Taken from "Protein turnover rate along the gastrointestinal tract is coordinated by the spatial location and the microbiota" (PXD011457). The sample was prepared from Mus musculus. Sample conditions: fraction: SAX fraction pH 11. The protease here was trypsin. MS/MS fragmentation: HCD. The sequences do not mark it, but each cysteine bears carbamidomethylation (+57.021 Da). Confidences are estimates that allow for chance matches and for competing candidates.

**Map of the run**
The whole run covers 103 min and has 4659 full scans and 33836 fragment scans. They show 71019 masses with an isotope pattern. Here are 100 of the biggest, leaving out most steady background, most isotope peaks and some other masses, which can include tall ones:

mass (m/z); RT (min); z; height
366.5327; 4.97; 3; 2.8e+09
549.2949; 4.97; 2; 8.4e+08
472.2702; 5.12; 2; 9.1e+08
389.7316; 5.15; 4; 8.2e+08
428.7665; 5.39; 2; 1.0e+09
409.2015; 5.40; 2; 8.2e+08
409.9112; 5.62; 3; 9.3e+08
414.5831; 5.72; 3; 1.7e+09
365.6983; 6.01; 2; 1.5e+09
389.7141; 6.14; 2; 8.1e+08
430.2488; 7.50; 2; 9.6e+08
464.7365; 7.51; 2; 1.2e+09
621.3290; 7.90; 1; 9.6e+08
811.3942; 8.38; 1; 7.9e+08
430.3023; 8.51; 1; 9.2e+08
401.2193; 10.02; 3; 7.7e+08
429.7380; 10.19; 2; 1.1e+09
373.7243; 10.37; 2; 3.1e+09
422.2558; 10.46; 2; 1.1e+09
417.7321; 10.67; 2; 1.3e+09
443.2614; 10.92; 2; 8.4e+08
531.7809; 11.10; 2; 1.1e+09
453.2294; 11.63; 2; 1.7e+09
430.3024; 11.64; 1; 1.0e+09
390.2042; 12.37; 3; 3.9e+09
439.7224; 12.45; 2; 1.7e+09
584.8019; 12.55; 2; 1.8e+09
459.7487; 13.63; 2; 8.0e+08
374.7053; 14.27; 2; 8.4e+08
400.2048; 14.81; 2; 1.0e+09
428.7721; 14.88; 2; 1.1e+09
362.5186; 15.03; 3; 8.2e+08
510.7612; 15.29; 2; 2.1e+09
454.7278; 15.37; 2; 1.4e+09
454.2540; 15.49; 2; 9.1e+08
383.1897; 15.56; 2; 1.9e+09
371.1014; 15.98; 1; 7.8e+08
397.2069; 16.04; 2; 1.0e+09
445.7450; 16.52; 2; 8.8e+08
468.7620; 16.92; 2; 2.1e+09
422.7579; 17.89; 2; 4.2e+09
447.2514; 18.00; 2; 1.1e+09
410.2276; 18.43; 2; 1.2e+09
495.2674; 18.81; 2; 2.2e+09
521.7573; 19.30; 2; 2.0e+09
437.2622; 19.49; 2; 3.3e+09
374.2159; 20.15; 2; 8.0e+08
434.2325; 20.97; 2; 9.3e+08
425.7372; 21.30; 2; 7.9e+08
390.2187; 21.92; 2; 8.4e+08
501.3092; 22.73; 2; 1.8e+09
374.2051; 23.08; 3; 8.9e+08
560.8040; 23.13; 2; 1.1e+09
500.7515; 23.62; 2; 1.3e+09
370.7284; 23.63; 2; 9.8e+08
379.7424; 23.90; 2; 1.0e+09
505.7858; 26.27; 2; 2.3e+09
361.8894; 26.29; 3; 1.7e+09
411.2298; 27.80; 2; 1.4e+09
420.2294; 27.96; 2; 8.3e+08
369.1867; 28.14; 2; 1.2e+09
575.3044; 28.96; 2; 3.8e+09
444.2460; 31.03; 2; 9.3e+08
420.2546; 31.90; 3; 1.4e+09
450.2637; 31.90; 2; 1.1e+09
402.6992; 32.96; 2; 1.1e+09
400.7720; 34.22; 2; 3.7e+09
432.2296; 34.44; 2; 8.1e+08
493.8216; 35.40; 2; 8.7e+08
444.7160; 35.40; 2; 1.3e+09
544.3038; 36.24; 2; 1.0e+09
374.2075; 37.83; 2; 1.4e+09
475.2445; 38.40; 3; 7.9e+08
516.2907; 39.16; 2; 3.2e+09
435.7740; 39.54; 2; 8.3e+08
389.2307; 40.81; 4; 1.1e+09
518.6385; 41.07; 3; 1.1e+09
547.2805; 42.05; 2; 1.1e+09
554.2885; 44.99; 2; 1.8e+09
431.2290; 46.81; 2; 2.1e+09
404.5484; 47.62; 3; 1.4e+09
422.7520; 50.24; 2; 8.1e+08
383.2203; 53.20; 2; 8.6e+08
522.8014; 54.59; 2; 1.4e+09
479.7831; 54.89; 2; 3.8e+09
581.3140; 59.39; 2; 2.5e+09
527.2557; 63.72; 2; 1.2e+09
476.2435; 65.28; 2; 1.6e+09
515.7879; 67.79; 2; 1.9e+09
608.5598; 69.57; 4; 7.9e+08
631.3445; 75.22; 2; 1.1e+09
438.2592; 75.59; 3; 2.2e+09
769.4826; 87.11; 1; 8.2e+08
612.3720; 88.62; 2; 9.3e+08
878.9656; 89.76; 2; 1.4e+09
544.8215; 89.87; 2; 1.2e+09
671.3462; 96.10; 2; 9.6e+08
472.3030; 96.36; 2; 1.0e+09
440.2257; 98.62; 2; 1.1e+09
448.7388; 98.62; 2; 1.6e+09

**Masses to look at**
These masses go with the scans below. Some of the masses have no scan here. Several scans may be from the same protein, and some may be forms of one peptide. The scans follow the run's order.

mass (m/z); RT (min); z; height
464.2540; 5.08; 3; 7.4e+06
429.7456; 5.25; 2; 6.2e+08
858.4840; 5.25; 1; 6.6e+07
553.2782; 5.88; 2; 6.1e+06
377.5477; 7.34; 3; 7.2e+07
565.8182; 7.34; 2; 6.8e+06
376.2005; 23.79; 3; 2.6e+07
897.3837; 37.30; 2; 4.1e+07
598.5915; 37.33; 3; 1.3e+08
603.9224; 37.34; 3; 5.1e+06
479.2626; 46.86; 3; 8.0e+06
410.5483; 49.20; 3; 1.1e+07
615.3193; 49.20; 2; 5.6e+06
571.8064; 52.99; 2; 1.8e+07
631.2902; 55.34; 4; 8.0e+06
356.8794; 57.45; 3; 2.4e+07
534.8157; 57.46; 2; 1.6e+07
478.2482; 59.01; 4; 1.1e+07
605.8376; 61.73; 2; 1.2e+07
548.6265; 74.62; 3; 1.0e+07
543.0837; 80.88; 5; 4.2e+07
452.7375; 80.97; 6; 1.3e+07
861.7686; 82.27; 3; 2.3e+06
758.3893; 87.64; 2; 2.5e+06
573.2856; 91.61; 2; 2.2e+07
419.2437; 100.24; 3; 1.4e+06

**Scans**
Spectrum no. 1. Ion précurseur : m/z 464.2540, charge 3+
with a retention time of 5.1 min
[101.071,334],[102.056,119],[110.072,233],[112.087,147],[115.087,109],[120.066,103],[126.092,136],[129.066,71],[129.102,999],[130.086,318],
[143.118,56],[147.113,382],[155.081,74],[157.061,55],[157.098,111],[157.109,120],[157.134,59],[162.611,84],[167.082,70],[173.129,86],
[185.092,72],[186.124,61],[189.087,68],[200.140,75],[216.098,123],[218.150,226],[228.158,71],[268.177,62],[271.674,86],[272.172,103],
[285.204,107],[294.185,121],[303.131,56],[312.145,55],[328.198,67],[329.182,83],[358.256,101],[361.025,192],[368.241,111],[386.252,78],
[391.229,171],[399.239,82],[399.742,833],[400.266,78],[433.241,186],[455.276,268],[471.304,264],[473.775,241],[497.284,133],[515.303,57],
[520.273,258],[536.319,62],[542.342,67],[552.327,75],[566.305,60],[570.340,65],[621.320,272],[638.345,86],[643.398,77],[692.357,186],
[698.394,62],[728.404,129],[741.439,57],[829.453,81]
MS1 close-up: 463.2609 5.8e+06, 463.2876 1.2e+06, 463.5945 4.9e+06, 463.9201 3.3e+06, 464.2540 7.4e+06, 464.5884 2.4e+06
Peak assignments: 147.113 [y1 +K] | 218.150 [y2 +A] | 433.241 [y4 +SQ] | 520.273 [y5 +S] | 621.320 [y6 +T] | 692.357 [y7 +A] | 285.204 [b2 +RK] | 386.252 [b3 +T] | 570.340 [b5 +PS] | 698.394 [b6 +Q] | 129.102 [y1-H2O] | 130.086 [y1-NH3] | 200.140 [y2-H2O] | 328.198 [y3-H2O] | 329.182 [y3-NH3] | 268.177 [b2-NH3] | 368.241 [b3-H2O] | 552.327 [b5-H2O] | 358.256 [a3] | 542.342 [a5] | 303.131 [SSQ internal] | 101.071 [immonium Q] | 112.087 [immonium R-NH3]
Likeliest peptide: RKTPSQATSSQAK picked at isotope +1
Confidence in the match: firm, 99%

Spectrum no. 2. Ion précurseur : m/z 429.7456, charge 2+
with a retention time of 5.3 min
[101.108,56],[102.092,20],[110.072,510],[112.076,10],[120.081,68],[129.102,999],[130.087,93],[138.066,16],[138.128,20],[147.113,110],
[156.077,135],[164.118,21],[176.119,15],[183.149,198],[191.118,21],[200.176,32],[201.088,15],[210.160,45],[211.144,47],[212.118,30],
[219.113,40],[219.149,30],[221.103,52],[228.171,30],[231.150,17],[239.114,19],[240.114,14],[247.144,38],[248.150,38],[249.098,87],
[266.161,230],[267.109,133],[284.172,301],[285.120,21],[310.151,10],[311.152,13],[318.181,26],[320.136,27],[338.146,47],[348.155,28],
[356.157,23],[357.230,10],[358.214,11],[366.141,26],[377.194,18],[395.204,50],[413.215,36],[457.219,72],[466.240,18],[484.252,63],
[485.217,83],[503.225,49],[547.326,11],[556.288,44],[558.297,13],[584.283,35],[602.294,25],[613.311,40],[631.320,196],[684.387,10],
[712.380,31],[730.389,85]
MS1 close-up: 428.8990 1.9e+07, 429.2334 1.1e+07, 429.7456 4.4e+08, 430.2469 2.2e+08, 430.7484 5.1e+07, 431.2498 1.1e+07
Peak assignments: 147.113 [y1 +K] | 284.172 [y2 +H] | 413.215 [y3 +E] | 484.252 [y4 +A] | 631.320 [y5 +F] | 730.389 [y6 +V] | 228.171 [b2 +KV] | 712.380 [b6] | 129.102 [y1-H2O] | 130.087 [y1-NH3] | 266.161 [y2-H2O] | 395.204 [y3-H2O] | 466.240 [y4-H2O] | 613.311 [y5-H2O] | 210.160 [b2-H2O] | 211.144 [b2-NH3] | 357.230 [b3-H2O] | 358.214 [b3-NH3] | 558.297 [b5-NH3] | 101.108 [a1] | 200.176 [a2] | 684.387 [a6] | 191.118 [FA-CO internal] | 201.088 [AE internal] | 219.113 [FA internal] | 219.149 [VF-CO internal] | 239.114 [EH-CO internal] | 247.144 [VF internal] | 249.098 [EH-H2O internal] | 267.109 [EH internal] | 318.181 [VFA internal] | 320.136 [AEH-H2O internal] | 338.146 [AEH internal] | 348.155 [FAE internal] | 485.217 [FAEH internal] | 110.072 [immonium H] | 120.081 [immonium F]
Likeliest peptide: KVFAEHK
Confidence in the match: firm, 99%

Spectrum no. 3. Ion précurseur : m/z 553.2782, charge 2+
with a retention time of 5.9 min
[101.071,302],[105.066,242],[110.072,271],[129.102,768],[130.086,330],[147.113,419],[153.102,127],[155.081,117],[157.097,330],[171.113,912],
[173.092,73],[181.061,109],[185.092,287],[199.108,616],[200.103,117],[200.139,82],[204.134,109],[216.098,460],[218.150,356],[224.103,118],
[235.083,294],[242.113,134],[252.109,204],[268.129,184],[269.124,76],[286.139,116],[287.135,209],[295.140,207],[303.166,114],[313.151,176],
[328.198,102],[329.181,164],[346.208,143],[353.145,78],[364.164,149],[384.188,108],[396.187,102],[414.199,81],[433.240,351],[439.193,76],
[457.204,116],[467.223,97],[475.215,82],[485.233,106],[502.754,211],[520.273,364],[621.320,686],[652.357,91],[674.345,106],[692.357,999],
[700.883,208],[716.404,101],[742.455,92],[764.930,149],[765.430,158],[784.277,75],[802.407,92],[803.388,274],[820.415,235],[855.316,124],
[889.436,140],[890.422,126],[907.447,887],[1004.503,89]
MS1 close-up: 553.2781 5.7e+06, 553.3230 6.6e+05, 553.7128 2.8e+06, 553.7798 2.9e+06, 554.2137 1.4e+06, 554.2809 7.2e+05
Peak assignments: 147.113 [y1 +K] | 218.150 [y2 +A] | 346.208 [y3 +Q] | 433.240 [y4 +S] | 520.273 [y5 +S] | 621.320 [y6 +T] | 692.357 [y7 +A] | 820.415 [y8 +Q] | 907.447 [y9 +S] | 1004.503 [y10 +P] | 502.754 [y10(2+)] | 199.108 [b2 +TP] | 286.139 [b3 +S] | 414.199 [b4 +Q] | 485.233 [b5 +A] | 129.102 [y1-H2O] | 130.086 [y1-NH3] | 200.139 [y2-H2O] | 328.198 [y3-H2O] | 329.181 [y3-NH3] | 674.345 [y7-H2O] | 802.407 [y8-H2O] | 803.388 [y8-NH3] | 889.436 [y9-H2O] | 890.422 [y9-NH3] | 268.129 [b3-H2O] | 396.187 [b4-H2O] | 467.223 [b5-H2O] | 171.113 [a2] | 155.081 [AT-H2O internal] | 157.097 [PS-CO internal] | 173.092 [AT internal] | 185.092 [PS internal] | 200.103 [QA internal] | 216.098 [SQ internal] | 269.124 [SQA-H2O internal] | 287.135 [SQA internal] | 295.140 [PSQ-H2O internal] | 313.151 [PSQ internal] | 384.188 [PSQA internal] | 101.071 [immonium Q]
Likeliest peptide: TPSQATSSQAK
Confidence in the match: firm, 99%

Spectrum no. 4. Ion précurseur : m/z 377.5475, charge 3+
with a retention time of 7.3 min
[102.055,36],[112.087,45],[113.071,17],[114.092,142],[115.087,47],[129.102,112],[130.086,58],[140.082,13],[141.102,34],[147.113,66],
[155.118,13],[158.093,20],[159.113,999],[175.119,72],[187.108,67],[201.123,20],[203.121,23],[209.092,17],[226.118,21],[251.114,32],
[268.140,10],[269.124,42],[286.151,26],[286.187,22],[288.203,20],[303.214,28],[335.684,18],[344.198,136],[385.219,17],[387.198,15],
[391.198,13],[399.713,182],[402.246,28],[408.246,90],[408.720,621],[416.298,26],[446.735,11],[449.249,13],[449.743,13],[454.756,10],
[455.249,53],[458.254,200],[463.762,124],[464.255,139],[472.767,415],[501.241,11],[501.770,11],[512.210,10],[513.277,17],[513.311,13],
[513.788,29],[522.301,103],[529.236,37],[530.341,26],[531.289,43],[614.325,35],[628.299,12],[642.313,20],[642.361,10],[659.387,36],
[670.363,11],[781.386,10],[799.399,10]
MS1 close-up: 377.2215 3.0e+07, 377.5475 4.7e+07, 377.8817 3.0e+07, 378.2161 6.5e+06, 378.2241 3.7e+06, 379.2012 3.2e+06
Peak assignments: 147.113 [y1 +K] | 303.214 [y2 +R] | 416.298 [y3 +I] | 530.341 [y4 +N] | 659.387 [y5 +E] | 408.246 [y6(2+) +R] | 472.767 [y7(2+) +E] | 522.301 [y8(2+) +V] | 187.108 [b2 +SV] | 129.102 [y1-H2O] | 130.086 [y1-NH3] | 286.187 [y2-NH3] | 513.311 [y4-NH3] | 642.361 [y5-NH3] | 463.762 [y7-H2O(2+)] | 464.255 [y7-NH3(2+)] | 513.788 [y8-NH3(2+)] | 159.113 [a2] | 268.140 [ER-H2O internal] | 286.151 [ER internal] | 385.219 [VER internal] | 513.277 [RENI internal] | 529.236 [EREN internal] | 102.055 [immonium E] | 112.087 [immonium R-NH3]
Likeliest peptide: SVERENIRK
Confidence in the match: firm, 99%

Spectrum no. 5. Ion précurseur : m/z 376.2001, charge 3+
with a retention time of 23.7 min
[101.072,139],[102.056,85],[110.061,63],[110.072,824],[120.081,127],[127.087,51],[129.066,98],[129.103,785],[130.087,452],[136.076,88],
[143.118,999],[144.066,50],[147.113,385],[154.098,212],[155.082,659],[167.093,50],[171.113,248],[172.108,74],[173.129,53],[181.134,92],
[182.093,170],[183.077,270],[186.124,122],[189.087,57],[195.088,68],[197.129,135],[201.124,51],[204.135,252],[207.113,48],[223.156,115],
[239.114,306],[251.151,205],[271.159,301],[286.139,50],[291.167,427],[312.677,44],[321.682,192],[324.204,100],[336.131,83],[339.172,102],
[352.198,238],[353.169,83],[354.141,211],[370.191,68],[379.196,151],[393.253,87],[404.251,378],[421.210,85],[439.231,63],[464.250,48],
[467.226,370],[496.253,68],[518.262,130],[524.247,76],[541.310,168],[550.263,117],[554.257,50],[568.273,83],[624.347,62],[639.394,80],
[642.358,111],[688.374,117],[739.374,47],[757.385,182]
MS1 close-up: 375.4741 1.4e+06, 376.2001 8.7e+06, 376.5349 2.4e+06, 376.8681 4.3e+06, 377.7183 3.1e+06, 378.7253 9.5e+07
Peak assignments: 147.113 [y1 +K] | 204.135 [y2 +G] | 291.167 [y3 +S] | 404.251 [y4 +L] | 541.310 [y5 +H] | 271.159 [y5(2+)] | 642.358 [y6 +T] | 321.682 [y6(2+)] | 757.385 [y7 +D] | 379.196 [y7(2+)] | 464.250 [y9(2+) +GL] | 129.103 [y1-H2O] | 130.087 [y1-NH3] | 186.124 [y2-H2O] | 624.347 [y6-H2O] | 312.677 [y6-H2O(2+)] | 739.374 [y7-H2O] | 182.093 [b2-H2O] | 183.077 [b2-NH3] | 239.114 [b3-H2O] | 352.198 [b4-H2O] | 467.226 [b5-H2O] | 568.273 [b6-H2O] | 353.169 [b7-H2O(2+)] | 101.072 [a1] | 172.108 [a2] | 129.066 [AG internal] | 143.118 [GL-CO internal] | 171.113 [GL internal] | 173.129 [LS-CO internal] | 201.124 [LS internal] | 223.156 [HL-CO internal] | 251.151 [HL internal] | 286.139 [GLD internal] | 336.131 [DTH-H2O internal] | 354.141 [DTH internal] | 439.231 [THLS internal] | 110.072 [immonium H]
Likeliest peptide: QAGLDTHLSGK
Confidence in the match: firm, 99%

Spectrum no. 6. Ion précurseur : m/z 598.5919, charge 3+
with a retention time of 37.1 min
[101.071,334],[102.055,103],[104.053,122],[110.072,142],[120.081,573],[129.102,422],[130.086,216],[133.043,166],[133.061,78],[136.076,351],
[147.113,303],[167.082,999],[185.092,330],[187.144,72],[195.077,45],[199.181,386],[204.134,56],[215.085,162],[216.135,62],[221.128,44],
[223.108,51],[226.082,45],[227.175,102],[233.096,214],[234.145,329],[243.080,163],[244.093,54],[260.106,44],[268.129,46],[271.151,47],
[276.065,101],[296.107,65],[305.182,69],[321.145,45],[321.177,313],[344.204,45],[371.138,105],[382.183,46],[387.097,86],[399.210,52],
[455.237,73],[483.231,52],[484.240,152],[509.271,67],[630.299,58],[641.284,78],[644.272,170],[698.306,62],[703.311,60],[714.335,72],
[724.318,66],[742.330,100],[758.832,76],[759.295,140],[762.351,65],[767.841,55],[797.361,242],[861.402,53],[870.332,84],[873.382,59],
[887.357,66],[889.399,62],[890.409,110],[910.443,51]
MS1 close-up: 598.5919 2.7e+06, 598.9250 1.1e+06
Peak assignments: 147.113 [y1 +K] | 234.145 [y2 +S] | 321.177 [y3 +S] | 484.240 [y4 +Y] | 644.272 [y5 +C] | 759.295 [y6 +D] | 887.357 [y7 +Q] | 703.311 [y11(2+)] | 129.102 [y1-H2O] | 130.086 [y1-NH3] | 216.135 [y2-H2O] | 870.332 [y7-NH3] | 758.832 [y12-NH3(2+)] | 243.080 [b2-H2O] | 371.138 [b3-H2O] | 641.284 [b5-H2O] | 321.145 [b5-H2O(2+)] | 742.330 [b6-H2O] | 889.399 [b7-H2O] | 102.055 [a1] | 233.096 [a2] | 244.093 [QD internal] | 260.106 [MQ internal] | 271.151 [NR internal] | 276.065 [DC internal] | 399.210 [QNR internal] | 101.071 [immonium Q] | 104.053 [immonium M] | 120.081 [immonium F] | 133.043 [immonium C(cam)] | 136.076 [immonium Y]
Likeliest peptide: EMQNRTFQDCYSSK
Confidence in the match: firm, 99%

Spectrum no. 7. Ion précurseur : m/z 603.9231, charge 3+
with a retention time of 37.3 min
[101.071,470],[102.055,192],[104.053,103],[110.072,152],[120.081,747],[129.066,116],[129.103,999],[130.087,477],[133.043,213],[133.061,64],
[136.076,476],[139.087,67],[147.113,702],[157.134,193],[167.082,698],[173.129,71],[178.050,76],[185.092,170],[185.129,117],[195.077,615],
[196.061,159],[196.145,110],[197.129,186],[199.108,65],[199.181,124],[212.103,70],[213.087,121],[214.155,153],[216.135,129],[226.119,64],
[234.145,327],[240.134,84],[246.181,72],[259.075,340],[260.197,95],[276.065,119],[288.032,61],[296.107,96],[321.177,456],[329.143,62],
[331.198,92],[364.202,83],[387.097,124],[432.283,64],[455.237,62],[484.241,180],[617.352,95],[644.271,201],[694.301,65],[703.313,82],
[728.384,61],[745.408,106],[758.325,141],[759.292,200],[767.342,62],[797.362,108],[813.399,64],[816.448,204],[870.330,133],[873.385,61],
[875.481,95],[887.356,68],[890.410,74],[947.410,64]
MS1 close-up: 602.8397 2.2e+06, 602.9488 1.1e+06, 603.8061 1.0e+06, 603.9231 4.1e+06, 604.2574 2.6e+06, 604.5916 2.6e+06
Relative to scan 6, the neutral mass is about 15.99 Da heavier. Recurring here: that scan's y1, y2, y3, y4, y5, y6, y7 and y11(2+).
Peak assignments: 147.113 [y1 +K] | 234.145 [y2 +S] | 321.177 [y3 +S] | 484.241 [y4 +Y] | 644.271 [y5 +C] | 759.292 [y6 +D] | 887.356 [y7 +Q] | 703.313 [y11(2+)] | 767.342 [y12(2+) +Q] | 129.103 [y1-H2O] | 130.087 [y1-NH3] | 216.135 [y2-H2O] | 870.330 [y7-NH3] | 694.301 [y11-H2O(2+)] | 213.087 [b2-CH4SO] | 259.075 [b2-H2O] | 329.143 [b5-H2O(2+)] | 758.325 [b6-H2O] | 102.055 [a1] | 276.065 [DC internal] | 101.071 [immonium Q] | 104.053 [immonium M] | 120.081 [immonium F] | 133.043 [immonium C(cam)] | 136.076 [immonium Y]
Likeliest peptide: EM[+15.9949]QNRTFQDCYSSK
Confidence in the match: firm, 99%

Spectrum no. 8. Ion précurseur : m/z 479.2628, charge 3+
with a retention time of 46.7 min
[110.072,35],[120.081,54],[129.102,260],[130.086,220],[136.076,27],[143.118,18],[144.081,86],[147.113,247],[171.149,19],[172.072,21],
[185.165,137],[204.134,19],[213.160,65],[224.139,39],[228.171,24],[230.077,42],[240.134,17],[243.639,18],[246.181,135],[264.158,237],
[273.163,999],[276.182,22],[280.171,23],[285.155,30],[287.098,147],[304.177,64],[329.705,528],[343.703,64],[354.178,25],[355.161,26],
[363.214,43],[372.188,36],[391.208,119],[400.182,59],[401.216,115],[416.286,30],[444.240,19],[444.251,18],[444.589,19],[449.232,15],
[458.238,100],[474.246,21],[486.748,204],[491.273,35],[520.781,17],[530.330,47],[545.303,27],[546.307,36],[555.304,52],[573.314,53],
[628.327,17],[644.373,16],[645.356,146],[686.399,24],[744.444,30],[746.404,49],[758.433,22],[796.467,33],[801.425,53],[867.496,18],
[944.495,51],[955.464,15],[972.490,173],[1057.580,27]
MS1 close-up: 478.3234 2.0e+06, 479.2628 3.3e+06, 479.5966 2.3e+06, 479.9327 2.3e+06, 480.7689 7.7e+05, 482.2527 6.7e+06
Peak assignments: -
Likeliest peptide: none found

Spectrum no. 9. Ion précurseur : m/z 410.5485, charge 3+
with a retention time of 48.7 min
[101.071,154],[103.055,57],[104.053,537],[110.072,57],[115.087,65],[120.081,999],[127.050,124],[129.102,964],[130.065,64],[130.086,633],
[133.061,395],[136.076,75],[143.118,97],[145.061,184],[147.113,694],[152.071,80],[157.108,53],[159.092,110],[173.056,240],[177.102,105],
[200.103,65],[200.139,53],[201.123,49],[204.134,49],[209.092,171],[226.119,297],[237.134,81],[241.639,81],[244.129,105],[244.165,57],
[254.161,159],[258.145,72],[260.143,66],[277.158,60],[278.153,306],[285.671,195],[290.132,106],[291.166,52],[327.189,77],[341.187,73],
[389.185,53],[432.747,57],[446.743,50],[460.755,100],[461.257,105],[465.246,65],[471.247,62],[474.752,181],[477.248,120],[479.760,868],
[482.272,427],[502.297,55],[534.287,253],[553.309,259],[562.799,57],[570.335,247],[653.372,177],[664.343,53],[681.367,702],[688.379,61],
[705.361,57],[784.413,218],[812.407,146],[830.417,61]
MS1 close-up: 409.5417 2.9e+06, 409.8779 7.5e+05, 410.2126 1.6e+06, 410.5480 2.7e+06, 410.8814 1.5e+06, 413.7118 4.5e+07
Peak assignments: 147.113 [y1 +K] | 278.153 [y2 +M] | 477.248 [y4 +AQ] | 705.361 [y6 +ID] | 479.760 [y8(2+) +PR] | 173.056 [b2 +DG] | 129.102 [y1-H2O] | 130.086 [y1-NH3] | 260.143 [y2-H2O] | 389.185 [y3-NH3] | 471.247 [y8-NH3(2+)] | 145.061 [a2] | 244.129 [a3] | 482.272 [PRID internal] | 553.309 [PRIDA internal] | 681.367 [PRIDAQ internal] | 101.071 [immonium Q] | 104.053 [immonium M]
Likeliest peptide: DGVPRIDAQMK
Confidence in the match: firm, 99%

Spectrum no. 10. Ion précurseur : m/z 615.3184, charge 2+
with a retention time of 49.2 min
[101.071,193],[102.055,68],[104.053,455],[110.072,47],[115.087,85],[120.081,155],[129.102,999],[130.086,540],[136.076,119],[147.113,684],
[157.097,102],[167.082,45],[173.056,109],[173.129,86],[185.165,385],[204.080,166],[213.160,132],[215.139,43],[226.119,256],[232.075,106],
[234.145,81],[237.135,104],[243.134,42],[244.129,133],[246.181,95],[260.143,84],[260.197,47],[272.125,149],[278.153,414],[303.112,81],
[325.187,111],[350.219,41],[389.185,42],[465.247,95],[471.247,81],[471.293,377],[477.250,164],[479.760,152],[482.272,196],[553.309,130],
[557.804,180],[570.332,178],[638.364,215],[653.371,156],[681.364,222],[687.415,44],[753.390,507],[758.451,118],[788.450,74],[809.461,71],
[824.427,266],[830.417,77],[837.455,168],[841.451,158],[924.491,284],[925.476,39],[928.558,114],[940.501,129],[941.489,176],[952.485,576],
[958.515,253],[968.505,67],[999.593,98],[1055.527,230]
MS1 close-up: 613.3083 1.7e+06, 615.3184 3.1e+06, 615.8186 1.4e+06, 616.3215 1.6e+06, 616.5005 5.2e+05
Same neutral mass as scan 9, at another charge and at about the same time. The peaks in common include that scan's b2, y1, y2, y4 and y8(2+).
Peak assignments: 147.113 [y1 +K] | 278.153 [y2 +M] | 477.250 [y4 +AQ] | 958.515 [y8] | 479.760 [y8(2+)] | 557.804 [y10(2+) +GV] | 173.056 [b2 +DG] | 272.125 [b3 +V] | 638.364 [b6 +PRI] | 753.390 [b7 +D] | 824.427 [b8 +A] | 952.485 [b9 +Q] | 129.102 [y1-H2O] | 130.086 [y1-NH3] | 260.143 [y2-H2O] | 389.185 [y3-NH3] | 940.501 [y8-H2O] | 941.489 [y8-NH3] | 471.247 [y8-NH3(2+)] | 244.129 [a3] | 924.491 [a9] | 157.097 [GV internal] | 482.272 [PRID internal] | 553.309 [PRIDA internal] | 681.364 [PRIDAQ internal] | 101.071 [immonium Q] | 104.053 [immonium M]
Likeliest peptide: DGVPRIDAQMK
Confidence in the match: firm, 99%

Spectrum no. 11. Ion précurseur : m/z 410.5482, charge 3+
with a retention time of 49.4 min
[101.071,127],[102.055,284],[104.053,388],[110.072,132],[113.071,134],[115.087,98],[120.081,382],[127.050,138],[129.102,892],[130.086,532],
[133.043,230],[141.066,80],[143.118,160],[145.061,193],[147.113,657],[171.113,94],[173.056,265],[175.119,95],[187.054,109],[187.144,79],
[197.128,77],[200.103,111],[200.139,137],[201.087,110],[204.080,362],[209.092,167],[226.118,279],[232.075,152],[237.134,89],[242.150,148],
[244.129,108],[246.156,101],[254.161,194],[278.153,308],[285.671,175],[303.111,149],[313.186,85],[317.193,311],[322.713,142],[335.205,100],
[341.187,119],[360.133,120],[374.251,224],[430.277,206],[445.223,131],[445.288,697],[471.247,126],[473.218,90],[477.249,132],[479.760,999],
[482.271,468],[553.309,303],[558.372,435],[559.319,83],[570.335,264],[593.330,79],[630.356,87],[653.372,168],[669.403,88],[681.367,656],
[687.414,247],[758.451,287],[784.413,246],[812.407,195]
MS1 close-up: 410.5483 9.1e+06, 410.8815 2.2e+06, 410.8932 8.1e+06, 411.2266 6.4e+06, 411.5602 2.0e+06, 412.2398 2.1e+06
The same neutral mass as scan 10, at another charge and at about the same time. Recurring here: that scan's b2, y1, y2, y4 and y8(2+).
Peak assignments: 147.113 [y1 +K] | 278.153 [y2 +M] | 477.249 [y4 +AQ] | 479.760 [y8(2+)] | 173.056 [b2 +DG] | 129.102 [y1-H2O] | 130.086 [y1-NH3] | 471.247 [y8-NH3(2+)] | 145.061 [a2] | 244.129 [a3] | 482.271 [PRID internal] | 553.309 [PRIDA internal] | 681.367 [PRIDAQ internal] | 101.071 [immonium Q] | 104.053 [immonium M]
Likeliest peptide: DGVPRIDAQMK
Confidence in the match: firm, 99%
Probable co-eluting peptide: CAAGLAELAARK, 3+, precursor 410.89. Ions: 232.075 [b2] | 303.111 [b3] | 360.133 [b4] | 374.251 [y3] | 445.288 [y4] | 473.218 [b5] | 558.372 [y5] | 687.414 [y6] | 758.451 [y7]

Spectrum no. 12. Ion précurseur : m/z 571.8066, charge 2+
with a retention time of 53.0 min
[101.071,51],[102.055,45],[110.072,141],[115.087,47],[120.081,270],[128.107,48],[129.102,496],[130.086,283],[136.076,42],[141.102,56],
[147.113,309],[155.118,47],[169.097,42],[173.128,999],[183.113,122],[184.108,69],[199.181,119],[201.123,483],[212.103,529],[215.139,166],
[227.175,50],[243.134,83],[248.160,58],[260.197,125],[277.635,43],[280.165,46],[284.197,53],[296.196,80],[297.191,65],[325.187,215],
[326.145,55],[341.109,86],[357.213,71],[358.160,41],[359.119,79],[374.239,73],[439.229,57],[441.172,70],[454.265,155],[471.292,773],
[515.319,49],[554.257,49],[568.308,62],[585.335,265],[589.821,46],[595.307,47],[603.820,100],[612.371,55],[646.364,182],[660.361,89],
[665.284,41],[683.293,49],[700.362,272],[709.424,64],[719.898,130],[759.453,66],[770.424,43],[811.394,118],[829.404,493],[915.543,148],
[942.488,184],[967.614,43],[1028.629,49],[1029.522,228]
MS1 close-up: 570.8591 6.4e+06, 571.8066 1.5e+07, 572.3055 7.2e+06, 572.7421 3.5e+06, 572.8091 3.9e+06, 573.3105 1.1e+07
Peak assignments: 147.113 [y1 +K] | 260.197 [y2 +I] | 374.239 [y3 +N] | 471.292 [y4 +P] | 585.335 [y5 +N] | 700.362 [y6 +D] | 829.404 [y7 +E] | 942.488 [y8 +I] | 1029.522 [y9 +S] | 201.123 [b2 +IS] | 129.102 [y1-H2O] | 130.086 [y1-NH3] | 357.213 [y3-NH3] | 454.265 [y4-NH3] | 568.308 [y5-NH3] | 811.394 [y7-H2O] | 183.113 [b2-H2O] | 296.196 [b3-H2O] | 173.128 [a2] | 184.108 [NP-CO internal] | 212.103 [NP internal] | 215.139 [IE-CO internal] | 243.134 [IE internal] | 325.187 [PNI internal] | 326.145 [NPN internal] | 341.109 [EDN-H2O internal] | 358.160 [IED internal] | 359.119 [EDN internal] | 439.229 [NPNI internal] | 441.172 [DNPN internal] | 102.055 [immonium E]
Likeliest peptide: ISIEDNPNIK
Confidence in the match: firm, 99%

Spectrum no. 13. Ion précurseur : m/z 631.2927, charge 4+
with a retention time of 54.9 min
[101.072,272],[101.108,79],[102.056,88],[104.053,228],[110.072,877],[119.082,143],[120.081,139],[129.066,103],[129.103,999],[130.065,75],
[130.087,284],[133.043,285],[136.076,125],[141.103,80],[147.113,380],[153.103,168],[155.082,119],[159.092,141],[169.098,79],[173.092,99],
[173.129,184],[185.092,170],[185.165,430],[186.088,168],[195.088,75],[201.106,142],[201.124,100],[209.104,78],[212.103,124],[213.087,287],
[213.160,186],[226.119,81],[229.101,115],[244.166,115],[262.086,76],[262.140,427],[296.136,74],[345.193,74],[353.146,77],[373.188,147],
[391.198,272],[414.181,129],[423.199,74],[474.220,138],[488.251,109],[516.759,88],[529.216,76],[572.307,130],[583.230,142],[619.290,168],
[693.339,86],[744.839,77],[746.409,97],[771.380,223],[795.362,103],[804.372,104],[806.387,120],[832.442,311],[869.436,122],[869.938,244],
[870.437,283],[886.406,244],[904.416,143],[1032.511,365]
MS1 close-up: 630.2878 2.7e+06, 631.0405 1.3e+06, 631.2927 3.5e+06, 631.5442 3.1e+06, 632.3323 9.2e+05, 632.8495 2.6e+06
Peak assignments: 147.113 [y1 +K] | 262.140 [y2 +D] | 474.220 [y4 +PD] | 1032.511 [y9] | 516.759 [y9(2+)] | 391.198 [b3 +KFD] | 488.251 [b4 +P] | 619.290 [b5 +M] | 804.372 [b7 +GQ] | 129.103 [y1-H2O] | 130.087 [y1-NH3] | 229.101 [y4-NH3(2+)] | 373.188 [b3-H2O] | 101.108 [a1] | 296.136 [SAH internal] | 414.181 [PMGQ internal] | 101.072 [immonium Q] | 104.053 [immonium M] | 110.072 [immonium H] | 120.081 [immonium F] | 133.043 [immonium C(cam)]
Likeliest peptide: KFDPMGQQTCSAHPARFSPDDK picked at isotope +2
Confidence in the match: good, 90%

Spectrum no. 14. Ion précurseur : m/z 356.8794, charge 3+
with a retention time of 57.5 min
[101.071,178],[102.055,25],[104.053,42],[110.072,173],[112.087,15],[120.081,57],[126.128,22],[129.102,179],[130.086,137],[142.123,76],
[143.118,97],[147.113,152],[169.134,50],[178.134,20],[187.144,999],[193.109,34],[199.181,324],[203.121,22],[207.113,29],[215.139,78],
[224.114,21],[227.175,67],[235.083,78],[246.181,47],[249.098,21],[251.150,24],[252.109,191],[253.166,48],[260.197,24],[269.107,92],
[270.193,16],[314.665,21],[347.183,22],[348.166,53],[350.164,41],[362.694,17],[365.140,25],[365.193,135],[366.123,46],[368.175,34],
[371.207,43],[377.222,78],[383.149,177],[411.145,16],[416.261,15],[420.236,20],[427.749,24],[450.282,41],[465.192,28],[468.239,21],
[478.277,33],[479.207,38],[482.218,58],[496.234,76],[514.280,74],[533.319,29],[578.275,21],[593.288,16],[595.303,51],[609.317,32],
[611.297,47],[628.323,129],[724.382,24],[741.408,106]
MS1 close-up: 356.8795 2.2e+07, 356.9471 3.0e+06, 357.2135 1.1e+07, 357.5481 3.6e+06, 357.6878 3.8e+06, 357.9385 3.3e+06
Peak assignments: 147.113 [y1 +K] | 246.181 [y2 +V] | 377.222 [y3 +M] | 514.280 [y4 +H] | 628.323 [y5 +N] | 314.665 [y5(2+)] | 741.408 [y6 +L] | 371.207 [y6(2+)] | 427.749 [y7(2+) +L] | 215.139 [b2 +TL] | 129.102 [y1-H2O] | 130.086 [y1-NH3] | 611.297 [y5-NH3] | 724.382 [y6-NH3] | 362.694 [y6-NH3(2+)] | 187.144 [a2] | 199.181 [LL-CO internal] | 224.114 [NH-CO internal] | 227.175 [LL internal] | 252.109 [NH internal] | 269.107 [HM internal] | 365.193 [LNH internal] | 368.175 [HMV internal] | 383.149 [NHM internal] | 478.277 [LLNH internal] | 482.218 [NHMV internal] | 496.234 [LNHM internal] | 104.053 [immonium M] | 110.072 [immonium H]
Likeliest peptide: TLLLNHMVK
Confidence in the match: firm, 99%

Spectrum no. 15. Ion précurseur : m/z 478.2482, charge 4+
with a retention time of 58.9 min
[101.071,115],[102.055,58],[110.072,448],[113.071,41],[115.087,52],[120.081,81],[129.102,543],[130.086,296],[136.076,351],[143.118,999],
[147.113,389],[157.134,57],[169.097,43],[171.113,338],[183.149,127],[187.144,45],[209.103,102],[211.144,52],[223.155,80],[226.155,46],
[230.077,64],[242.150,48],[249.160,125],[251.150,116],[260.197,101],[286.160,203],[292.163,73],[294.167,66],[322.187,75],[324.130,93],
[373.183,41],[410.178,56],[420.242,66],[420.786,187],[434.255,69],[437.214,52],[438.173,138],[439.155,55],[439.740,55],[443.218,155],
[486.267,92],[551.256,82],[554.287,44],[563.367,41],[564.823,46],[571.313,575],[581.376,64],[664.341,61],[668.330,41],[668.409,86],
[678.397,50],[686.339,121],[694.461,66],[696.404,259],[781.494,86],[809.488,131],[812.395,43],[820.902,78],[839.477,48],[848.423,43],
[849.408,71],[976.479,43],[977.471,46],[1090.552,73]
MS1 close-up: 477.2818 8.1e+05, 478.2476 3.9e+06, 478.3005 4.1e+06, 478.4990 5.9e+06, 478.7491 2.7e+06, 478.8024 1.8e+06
Peak assignments: -
Likeliest peptide: no confident match

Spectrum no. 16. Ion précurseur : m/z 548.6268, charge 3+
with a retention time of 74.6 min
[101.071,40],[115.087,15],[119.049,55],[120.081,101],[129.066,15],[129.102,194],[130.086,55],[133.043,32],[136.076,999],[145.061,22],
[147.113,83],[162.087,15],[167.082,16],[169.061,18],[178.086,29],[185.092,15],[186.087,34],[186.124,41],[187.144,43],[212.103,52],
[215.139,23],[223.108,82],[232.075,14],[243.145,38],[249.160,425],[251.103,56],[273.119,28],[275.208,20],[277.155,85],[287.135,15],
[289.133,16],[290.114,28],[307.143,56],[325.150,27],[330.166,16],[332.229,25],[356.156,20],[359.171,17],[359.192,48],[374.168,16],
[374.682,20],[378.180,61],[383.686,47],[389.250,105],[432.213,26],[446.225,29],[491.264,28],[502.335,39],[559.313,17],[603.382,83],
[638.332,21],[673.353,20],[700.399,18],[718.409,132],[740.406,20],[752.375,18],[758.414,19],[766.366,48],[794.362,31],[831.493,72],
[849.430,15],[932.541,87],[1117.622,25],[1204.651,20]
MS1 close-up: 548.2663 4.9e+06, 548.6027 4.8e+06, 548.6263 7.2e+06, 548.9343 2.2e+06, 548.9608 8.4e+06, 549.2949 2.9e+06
Peak assignments: 147.113 [y1 +K] | 275.208 [y2 +K] | 332.229 [y3 +G] | 389.250 [y4 +G] | 502.335 [y5 +L] | 603.382 [y6 +T] | 718.409 [y7 +D] | 831.493 [y8 +L] | 932.541 [y9 +T] | 1117.622 [y11 +GQ] | 559.313 [y11(2+)] | 1204.651 [y12 +S] | 277.155 [b2 +YL] | 129.102 [y1-H2O] | 130.086 [y1-NH3] | 700.399 [y7-H2O] | 249.160 [a2] | 145.061 [SG internal] | 186.087 [GQ internal] | 186.124 [GK internal] | 187.144 [TL-CO internal] | 215.139 [TL internal] | 223.108 [YS-CO internal] | 243.145 [GGK internal] | 251.103 [YS internal] | 273.119 [SGQ internal] | 287.135 [GQT internal] | 330.166 [TLD internal] | 374.168 [SGQT internal] | 101.071 [immonium Q] | 136.076 [immonium Y]
Likeliest peptide: YLYSGQTLDTLGGKK
Confidence in the match: firm, 99%
Probable co-eluting peptide: CKRDSFPNFLACK, 3+, precursor 548.27. Ions: 289.133 [b2] | 307.143 [y2] | 378.180 [y3] | 491.264 [y4] | 638.332 [y5] | 752.375 [y6] | 794.362 [b6] | 849.430 [y7]

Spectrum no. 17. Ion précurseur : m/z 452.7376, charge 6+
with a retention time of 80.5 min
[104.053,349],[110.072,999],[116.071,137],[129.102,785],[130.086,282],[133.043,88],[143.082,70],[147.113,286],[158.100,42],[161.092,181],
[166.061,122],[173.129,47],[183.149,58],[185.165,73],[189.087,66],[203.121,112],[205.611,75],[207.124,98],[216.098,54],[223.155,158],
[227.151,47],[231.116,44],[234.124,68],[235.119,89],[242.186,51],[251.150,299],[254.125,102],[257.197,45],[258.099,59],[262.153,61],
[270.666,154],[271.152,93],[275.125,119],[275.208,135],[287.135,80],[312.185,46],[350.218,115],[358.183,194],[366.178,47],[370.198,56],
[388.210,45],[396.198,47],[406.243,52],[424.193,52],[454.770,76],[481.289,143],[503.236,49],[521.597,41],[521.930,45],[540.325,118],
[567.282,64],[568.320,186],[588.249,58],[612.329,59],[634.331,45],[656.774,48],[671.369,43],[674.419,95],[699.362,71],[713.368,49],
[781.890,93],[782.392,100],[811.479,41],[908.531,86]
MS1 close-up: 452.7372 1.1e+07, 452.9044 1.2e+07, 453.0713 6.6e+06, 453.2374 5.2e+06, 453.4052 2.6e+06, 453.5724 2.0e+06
Peak assignments: 147.113 [y1 +K] | 275.208 [y2 +K] | 674.419 [y6] | 811.479 [y7 +H] | 406.243 [y7(2+)] | 908.531 [y8 +P] | 454.770 [y8(2+)] | 713.368 [y12(2+)] | 781.890 [y13(2+) +H] | 521.597 [y13(3+)] | 567.282 [y14(3+) +H] | 189.087 [b2 +TS] | 129.102 [y1-H2O] | 130.086 [y1-NH3] | 257.197 [y2-H2O] | 782.392 [b7-H2O] | 161.092 [a2] | 287.135 [SQA internal] | 350.218 [VIH internal] | 358.183 [SNR internal] | 366.178 [HLD internal] | 388.210 [IHH internal] | 424.193 [HSQA internal] | 481.289 [NRPL internal] | 503.236 [HHLD internal] | 634.331 [PHSQAL internal] | 104.053 [immonium M] | 110.072 [immonium H] | 133.043 [immonium C(cam)] | 521.930 [y13(3+) 13C]
Likeliest peptide: TSNRPLMVIHHLDECPHSQALKK
Confidence in the match: good, 90%

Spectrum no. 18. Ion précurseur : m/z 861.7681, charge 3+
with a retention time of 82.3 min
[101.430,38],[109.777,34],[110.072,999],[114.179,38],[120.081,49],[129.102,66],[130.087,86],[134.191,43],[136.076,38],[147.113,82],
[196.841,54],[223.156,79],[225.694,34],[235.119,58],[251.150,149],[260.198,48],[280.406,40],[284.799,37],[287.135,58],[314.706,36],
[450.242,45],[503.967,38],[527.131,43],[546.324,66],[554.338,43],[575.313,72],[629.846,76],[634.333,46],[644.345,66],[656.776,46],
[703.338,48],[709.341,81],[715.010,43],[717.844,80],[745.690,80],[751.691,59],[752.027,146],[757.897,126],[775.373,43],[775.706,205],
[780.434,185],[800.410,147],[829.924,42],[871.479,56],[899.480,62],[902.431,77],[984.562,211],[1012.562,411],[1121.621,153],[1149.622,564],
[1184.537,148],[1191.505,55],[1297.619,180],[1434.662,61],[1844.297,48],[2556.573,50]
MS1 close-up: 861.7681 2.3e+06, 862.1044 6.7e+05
Relative to scan 17, this peptide measures about 128.10 Da lighter. Recurring here: scan 17's y1. Shifted by that mass, divided by the ion's charge: scan 17's y6 to 546.324 (y5 here), y8 to 780.434 (y7 here), y13(2+) to 717.844 (y12(2+) here).
Peak assignments: 147.113 [y1 +K] | 260.198 [y2 +L] | 546.324 [y5 +SQA] | 780.434 [y7 +PH] | 1184.537 [y10 +DEC] | 1297.619 [y11 +L] | 717.844 [y12(2+) +H] | 800.410 [b7] | 899.480 [b8 +V] | 450.242 [b8(2+)] | 1012.562 [b9 +I] | 1149.622 [b10 +H] | 575.313 [b10(2+)] | 757.897 [b13(2+) +HLD] | 902.431 [b15(2+) +EC] | 129.102 [y1-H2O] | 130.087 [y1-NH3] | 871.479 [a8] | 984.562 [a9] | 1121.621 [a10] | 223.156 [IH-CO internal] | 235.119 [PH internal] | 251.150 [IH internal] | 287.135 [SQA internal] | 554.338 [PLMVI internal] | 634.333 [PHSQAL internal] | 110.072 [immonium H]
Likeliest peptide: TSNRPLMVIHHLDECPHSQALK
Confidence in the match: firm, 99%

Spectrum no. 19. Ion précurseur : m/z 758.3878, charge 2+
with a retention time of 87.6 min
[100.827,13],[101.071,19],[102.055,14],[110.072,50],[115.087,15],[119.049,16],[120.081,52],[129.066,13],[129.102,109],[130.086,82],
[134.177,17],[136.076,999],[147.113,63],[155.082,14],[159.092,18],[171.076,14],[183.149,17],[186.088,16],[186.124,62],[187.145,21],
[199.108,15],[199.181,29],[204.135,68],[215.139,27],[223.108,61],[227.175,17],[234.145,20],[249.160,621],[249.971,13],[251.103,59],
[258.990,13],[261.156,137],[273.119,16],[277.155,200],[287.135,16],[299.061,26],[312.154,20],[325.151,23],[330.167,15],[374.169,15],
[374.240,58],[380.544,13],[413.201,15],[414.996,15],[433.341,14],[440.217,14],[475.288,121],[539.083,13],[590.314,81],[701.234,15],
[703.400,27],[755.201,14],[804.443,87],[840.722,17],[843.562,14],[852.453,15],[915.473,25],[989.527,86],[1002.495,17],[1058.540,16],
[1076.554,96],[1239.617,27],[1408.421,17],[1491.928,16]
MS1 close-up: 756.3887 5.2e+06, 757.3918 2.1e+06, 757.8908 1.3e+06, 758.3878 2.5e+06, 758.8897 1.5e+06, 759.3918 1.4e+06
Against scan 16, the neutral mass is about 128.10 Da lighter. Recurring here: that scan's b2 and y1. Moved by the same mass: scan 16's y3 to 204.135 (y2 here), y4 to 261.156 (y3 here), y5 to 374.240 (y4 here), y6 to 475.288 (y5 here), y7 to 590.314 (y6 here).
Peak assignments: 147.113 [y1 +K] | 204.135 [y2 +G] | 261.156 [y3 +G] | 374.240 [y4 +L] | 475.288 [y5 +T] | 590.314 [y6 +D] | 703.400 [y7 +L] | 804.443 [y8 +T] | 989.527 [y10 +GQ] | 1076.554 [y11 +S] | 1239.617 [y12 +Y] | 277.155 [b2 +YL] | 440.217 [b3 +Y] | 129.102 [y1-H2O] | 130.086 [y1-NH3] | 186.124 [y2-H2O] | 915.473 [y9-NH3] | 1058.540 [y11-H2O] | 249.160 [a2] | 186.088 [GQ internal] | 187.145 [TL-CO internal] | 215.139 [TL internal] | 223.108 [YS-CO internal] | 251.103 [YS internal] | 273.119 [SGQ internal] | 287.135 [GQT internal] | 312.154 [TLD-H2O internal] | 330.167 [TLD internal] | 374.169 [SGQT internal] | 101.071 [immonium Q] | 136.076 [immonium Y]
Likeliest peptide: YLYSGQTLDTLGGK
Confidence in the match: firm, 99%

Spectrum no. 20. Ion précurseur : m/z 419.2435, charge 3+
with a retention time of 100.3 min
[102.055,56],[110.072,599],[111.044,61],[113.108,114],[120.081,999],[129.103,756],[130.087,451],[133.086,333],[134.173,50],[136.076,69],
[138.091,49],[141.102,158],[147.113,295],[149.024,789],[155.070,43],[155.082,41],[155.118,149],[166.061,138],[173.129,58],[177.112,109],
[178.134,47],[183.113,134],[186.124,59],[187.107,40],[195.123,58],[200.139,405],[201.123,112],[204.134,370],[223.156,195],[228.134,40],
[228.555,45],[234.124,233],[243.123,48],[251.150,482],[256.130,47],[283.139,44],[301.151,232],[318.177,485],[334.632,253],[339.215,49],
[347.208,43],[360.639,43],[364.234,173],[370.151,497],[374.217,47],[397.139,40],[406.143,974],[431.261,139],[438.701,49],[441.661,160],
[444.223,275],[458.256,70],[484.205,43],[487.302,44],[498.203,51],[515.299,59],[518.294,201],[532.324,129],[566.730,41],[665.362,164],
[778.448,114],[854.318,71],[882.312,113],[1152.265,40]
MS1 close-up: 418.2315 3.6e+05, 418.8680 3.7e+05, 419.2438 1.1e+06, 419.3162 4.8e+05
Peak assignments: 147.113 [y1 +K] | 204.134 [y2 +G] | 318.177 [y3 +N] | 431.261 [y4 +I] | 518.294 [y5 +S] | 665.362 [y6 +F] | 778.448 [y7 +L] | 458.256 [y8(2+) +H] | 228.134 [b2 +NL] | 129.103 [y1-H2O] | 130.087 [y1-NH3] | 186.124 [y2-H2O] | 187.107 [y2-NH3] | 301.151 [y3-NH3] | 200.139 [a2] | 364.234 [LLH internal] | 110.072 [immonium H] | 120.081 [immonium F]
Likeliest peptide: NLLHLFSINGK
Confidence in the match: firm, 99%

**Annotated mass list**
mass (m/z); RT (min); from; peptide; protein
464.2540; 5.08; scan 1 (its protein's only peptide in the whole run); RKTPSQATSSQAK picked at isotope +1; Mboat7 (rests on one peptide)
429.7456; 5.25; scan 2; KVFAEHK; Agr2 (or a close relative)
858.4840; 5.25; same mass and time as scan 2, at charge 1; KVFAEHK; Agr2 (or a close relative)
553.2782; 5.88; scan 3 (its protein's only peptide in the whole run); TPSQATSSQAK; Mboat7 (rests on one peptide)
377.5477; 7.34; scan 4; SVERENIRK; Fam136a
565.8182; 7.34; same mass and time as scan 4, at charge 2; SVERENIRK; Fam136a
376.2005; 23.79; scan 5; QAGLDTHLSGK; Tgfbi
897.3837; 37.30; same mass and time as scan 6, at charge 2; EMQNRTFQDCYSSK; Echs1
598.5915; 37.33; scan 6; EMQNRTFQDCYSSK; Echs1
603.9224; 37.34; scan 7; EM[+15.9949]QNRTFQDCYSSK; Echs1
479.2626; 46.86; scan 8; unlabelled; -
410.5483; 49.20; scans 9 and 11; DGVPRIDAQMK; Tgfbi
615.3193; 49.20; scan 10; DGVPRIDAQMK; Tgfbi
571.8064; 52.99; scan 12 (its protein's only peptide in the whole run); ISIEDNPNIK; Sval1 (rests on one peptide)
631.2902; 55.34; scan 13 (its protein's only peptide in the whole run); KFDPMGQQTCSAHPARFSPDDK picked at isotope +2; Nop10 (rests on one peptide)
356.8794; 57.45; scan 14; TLLLNHMVK; Tgfbi
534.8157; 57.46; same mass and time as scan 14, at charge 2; TLLLNHMVK; Tgfbi
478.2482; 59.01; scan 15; unlabelled; -
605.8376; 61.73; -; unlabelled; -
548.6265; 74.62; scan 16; YLYSGQTLDTLGGKK; Tgfbi
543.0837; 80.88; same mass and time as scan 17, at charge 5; TSNRPLMVIHHLDECPHSQALKK; Agr2
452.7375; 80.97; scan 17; TSNRPLMVIHHLDECPHSQALKK; Agr2
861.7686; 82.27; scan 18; TSNRPLMVIHHLDECPHSQALK; Agr2
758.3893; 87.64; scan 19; YLYSGQTLDTLGGK; Tgfbi
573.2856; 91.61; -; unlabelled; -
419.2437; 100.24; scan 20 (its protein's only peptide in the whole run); NLLHLFSINGK; Nbeal1 (rests on one peptide)

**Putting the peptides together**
- Scans 1 and 3: 2 peptides of Membrane-bound acylglycerophosphatidylinositol O-acyltransferase MBOAT7 (Mboat7, Q8CHK3). These scans cover residues 455-467 of its 473 residues.
- Scans 2, 17 and 18: 3 peptides of Anterior gradient protein 2 homolog (Agr2, O88312). These scans cover residues 67-95 of its 175 residues. 1 of the peptides could also come from a close relative.
- Scans 5, 9, 10, 11, 14, 16 and 19: 5 peptides of Transforming growth factor-beta-induced protein ig-h3 (Tgfbi, P82198). These scans cover residues 397-407, 422-441 and 448-462 of its 683 residues.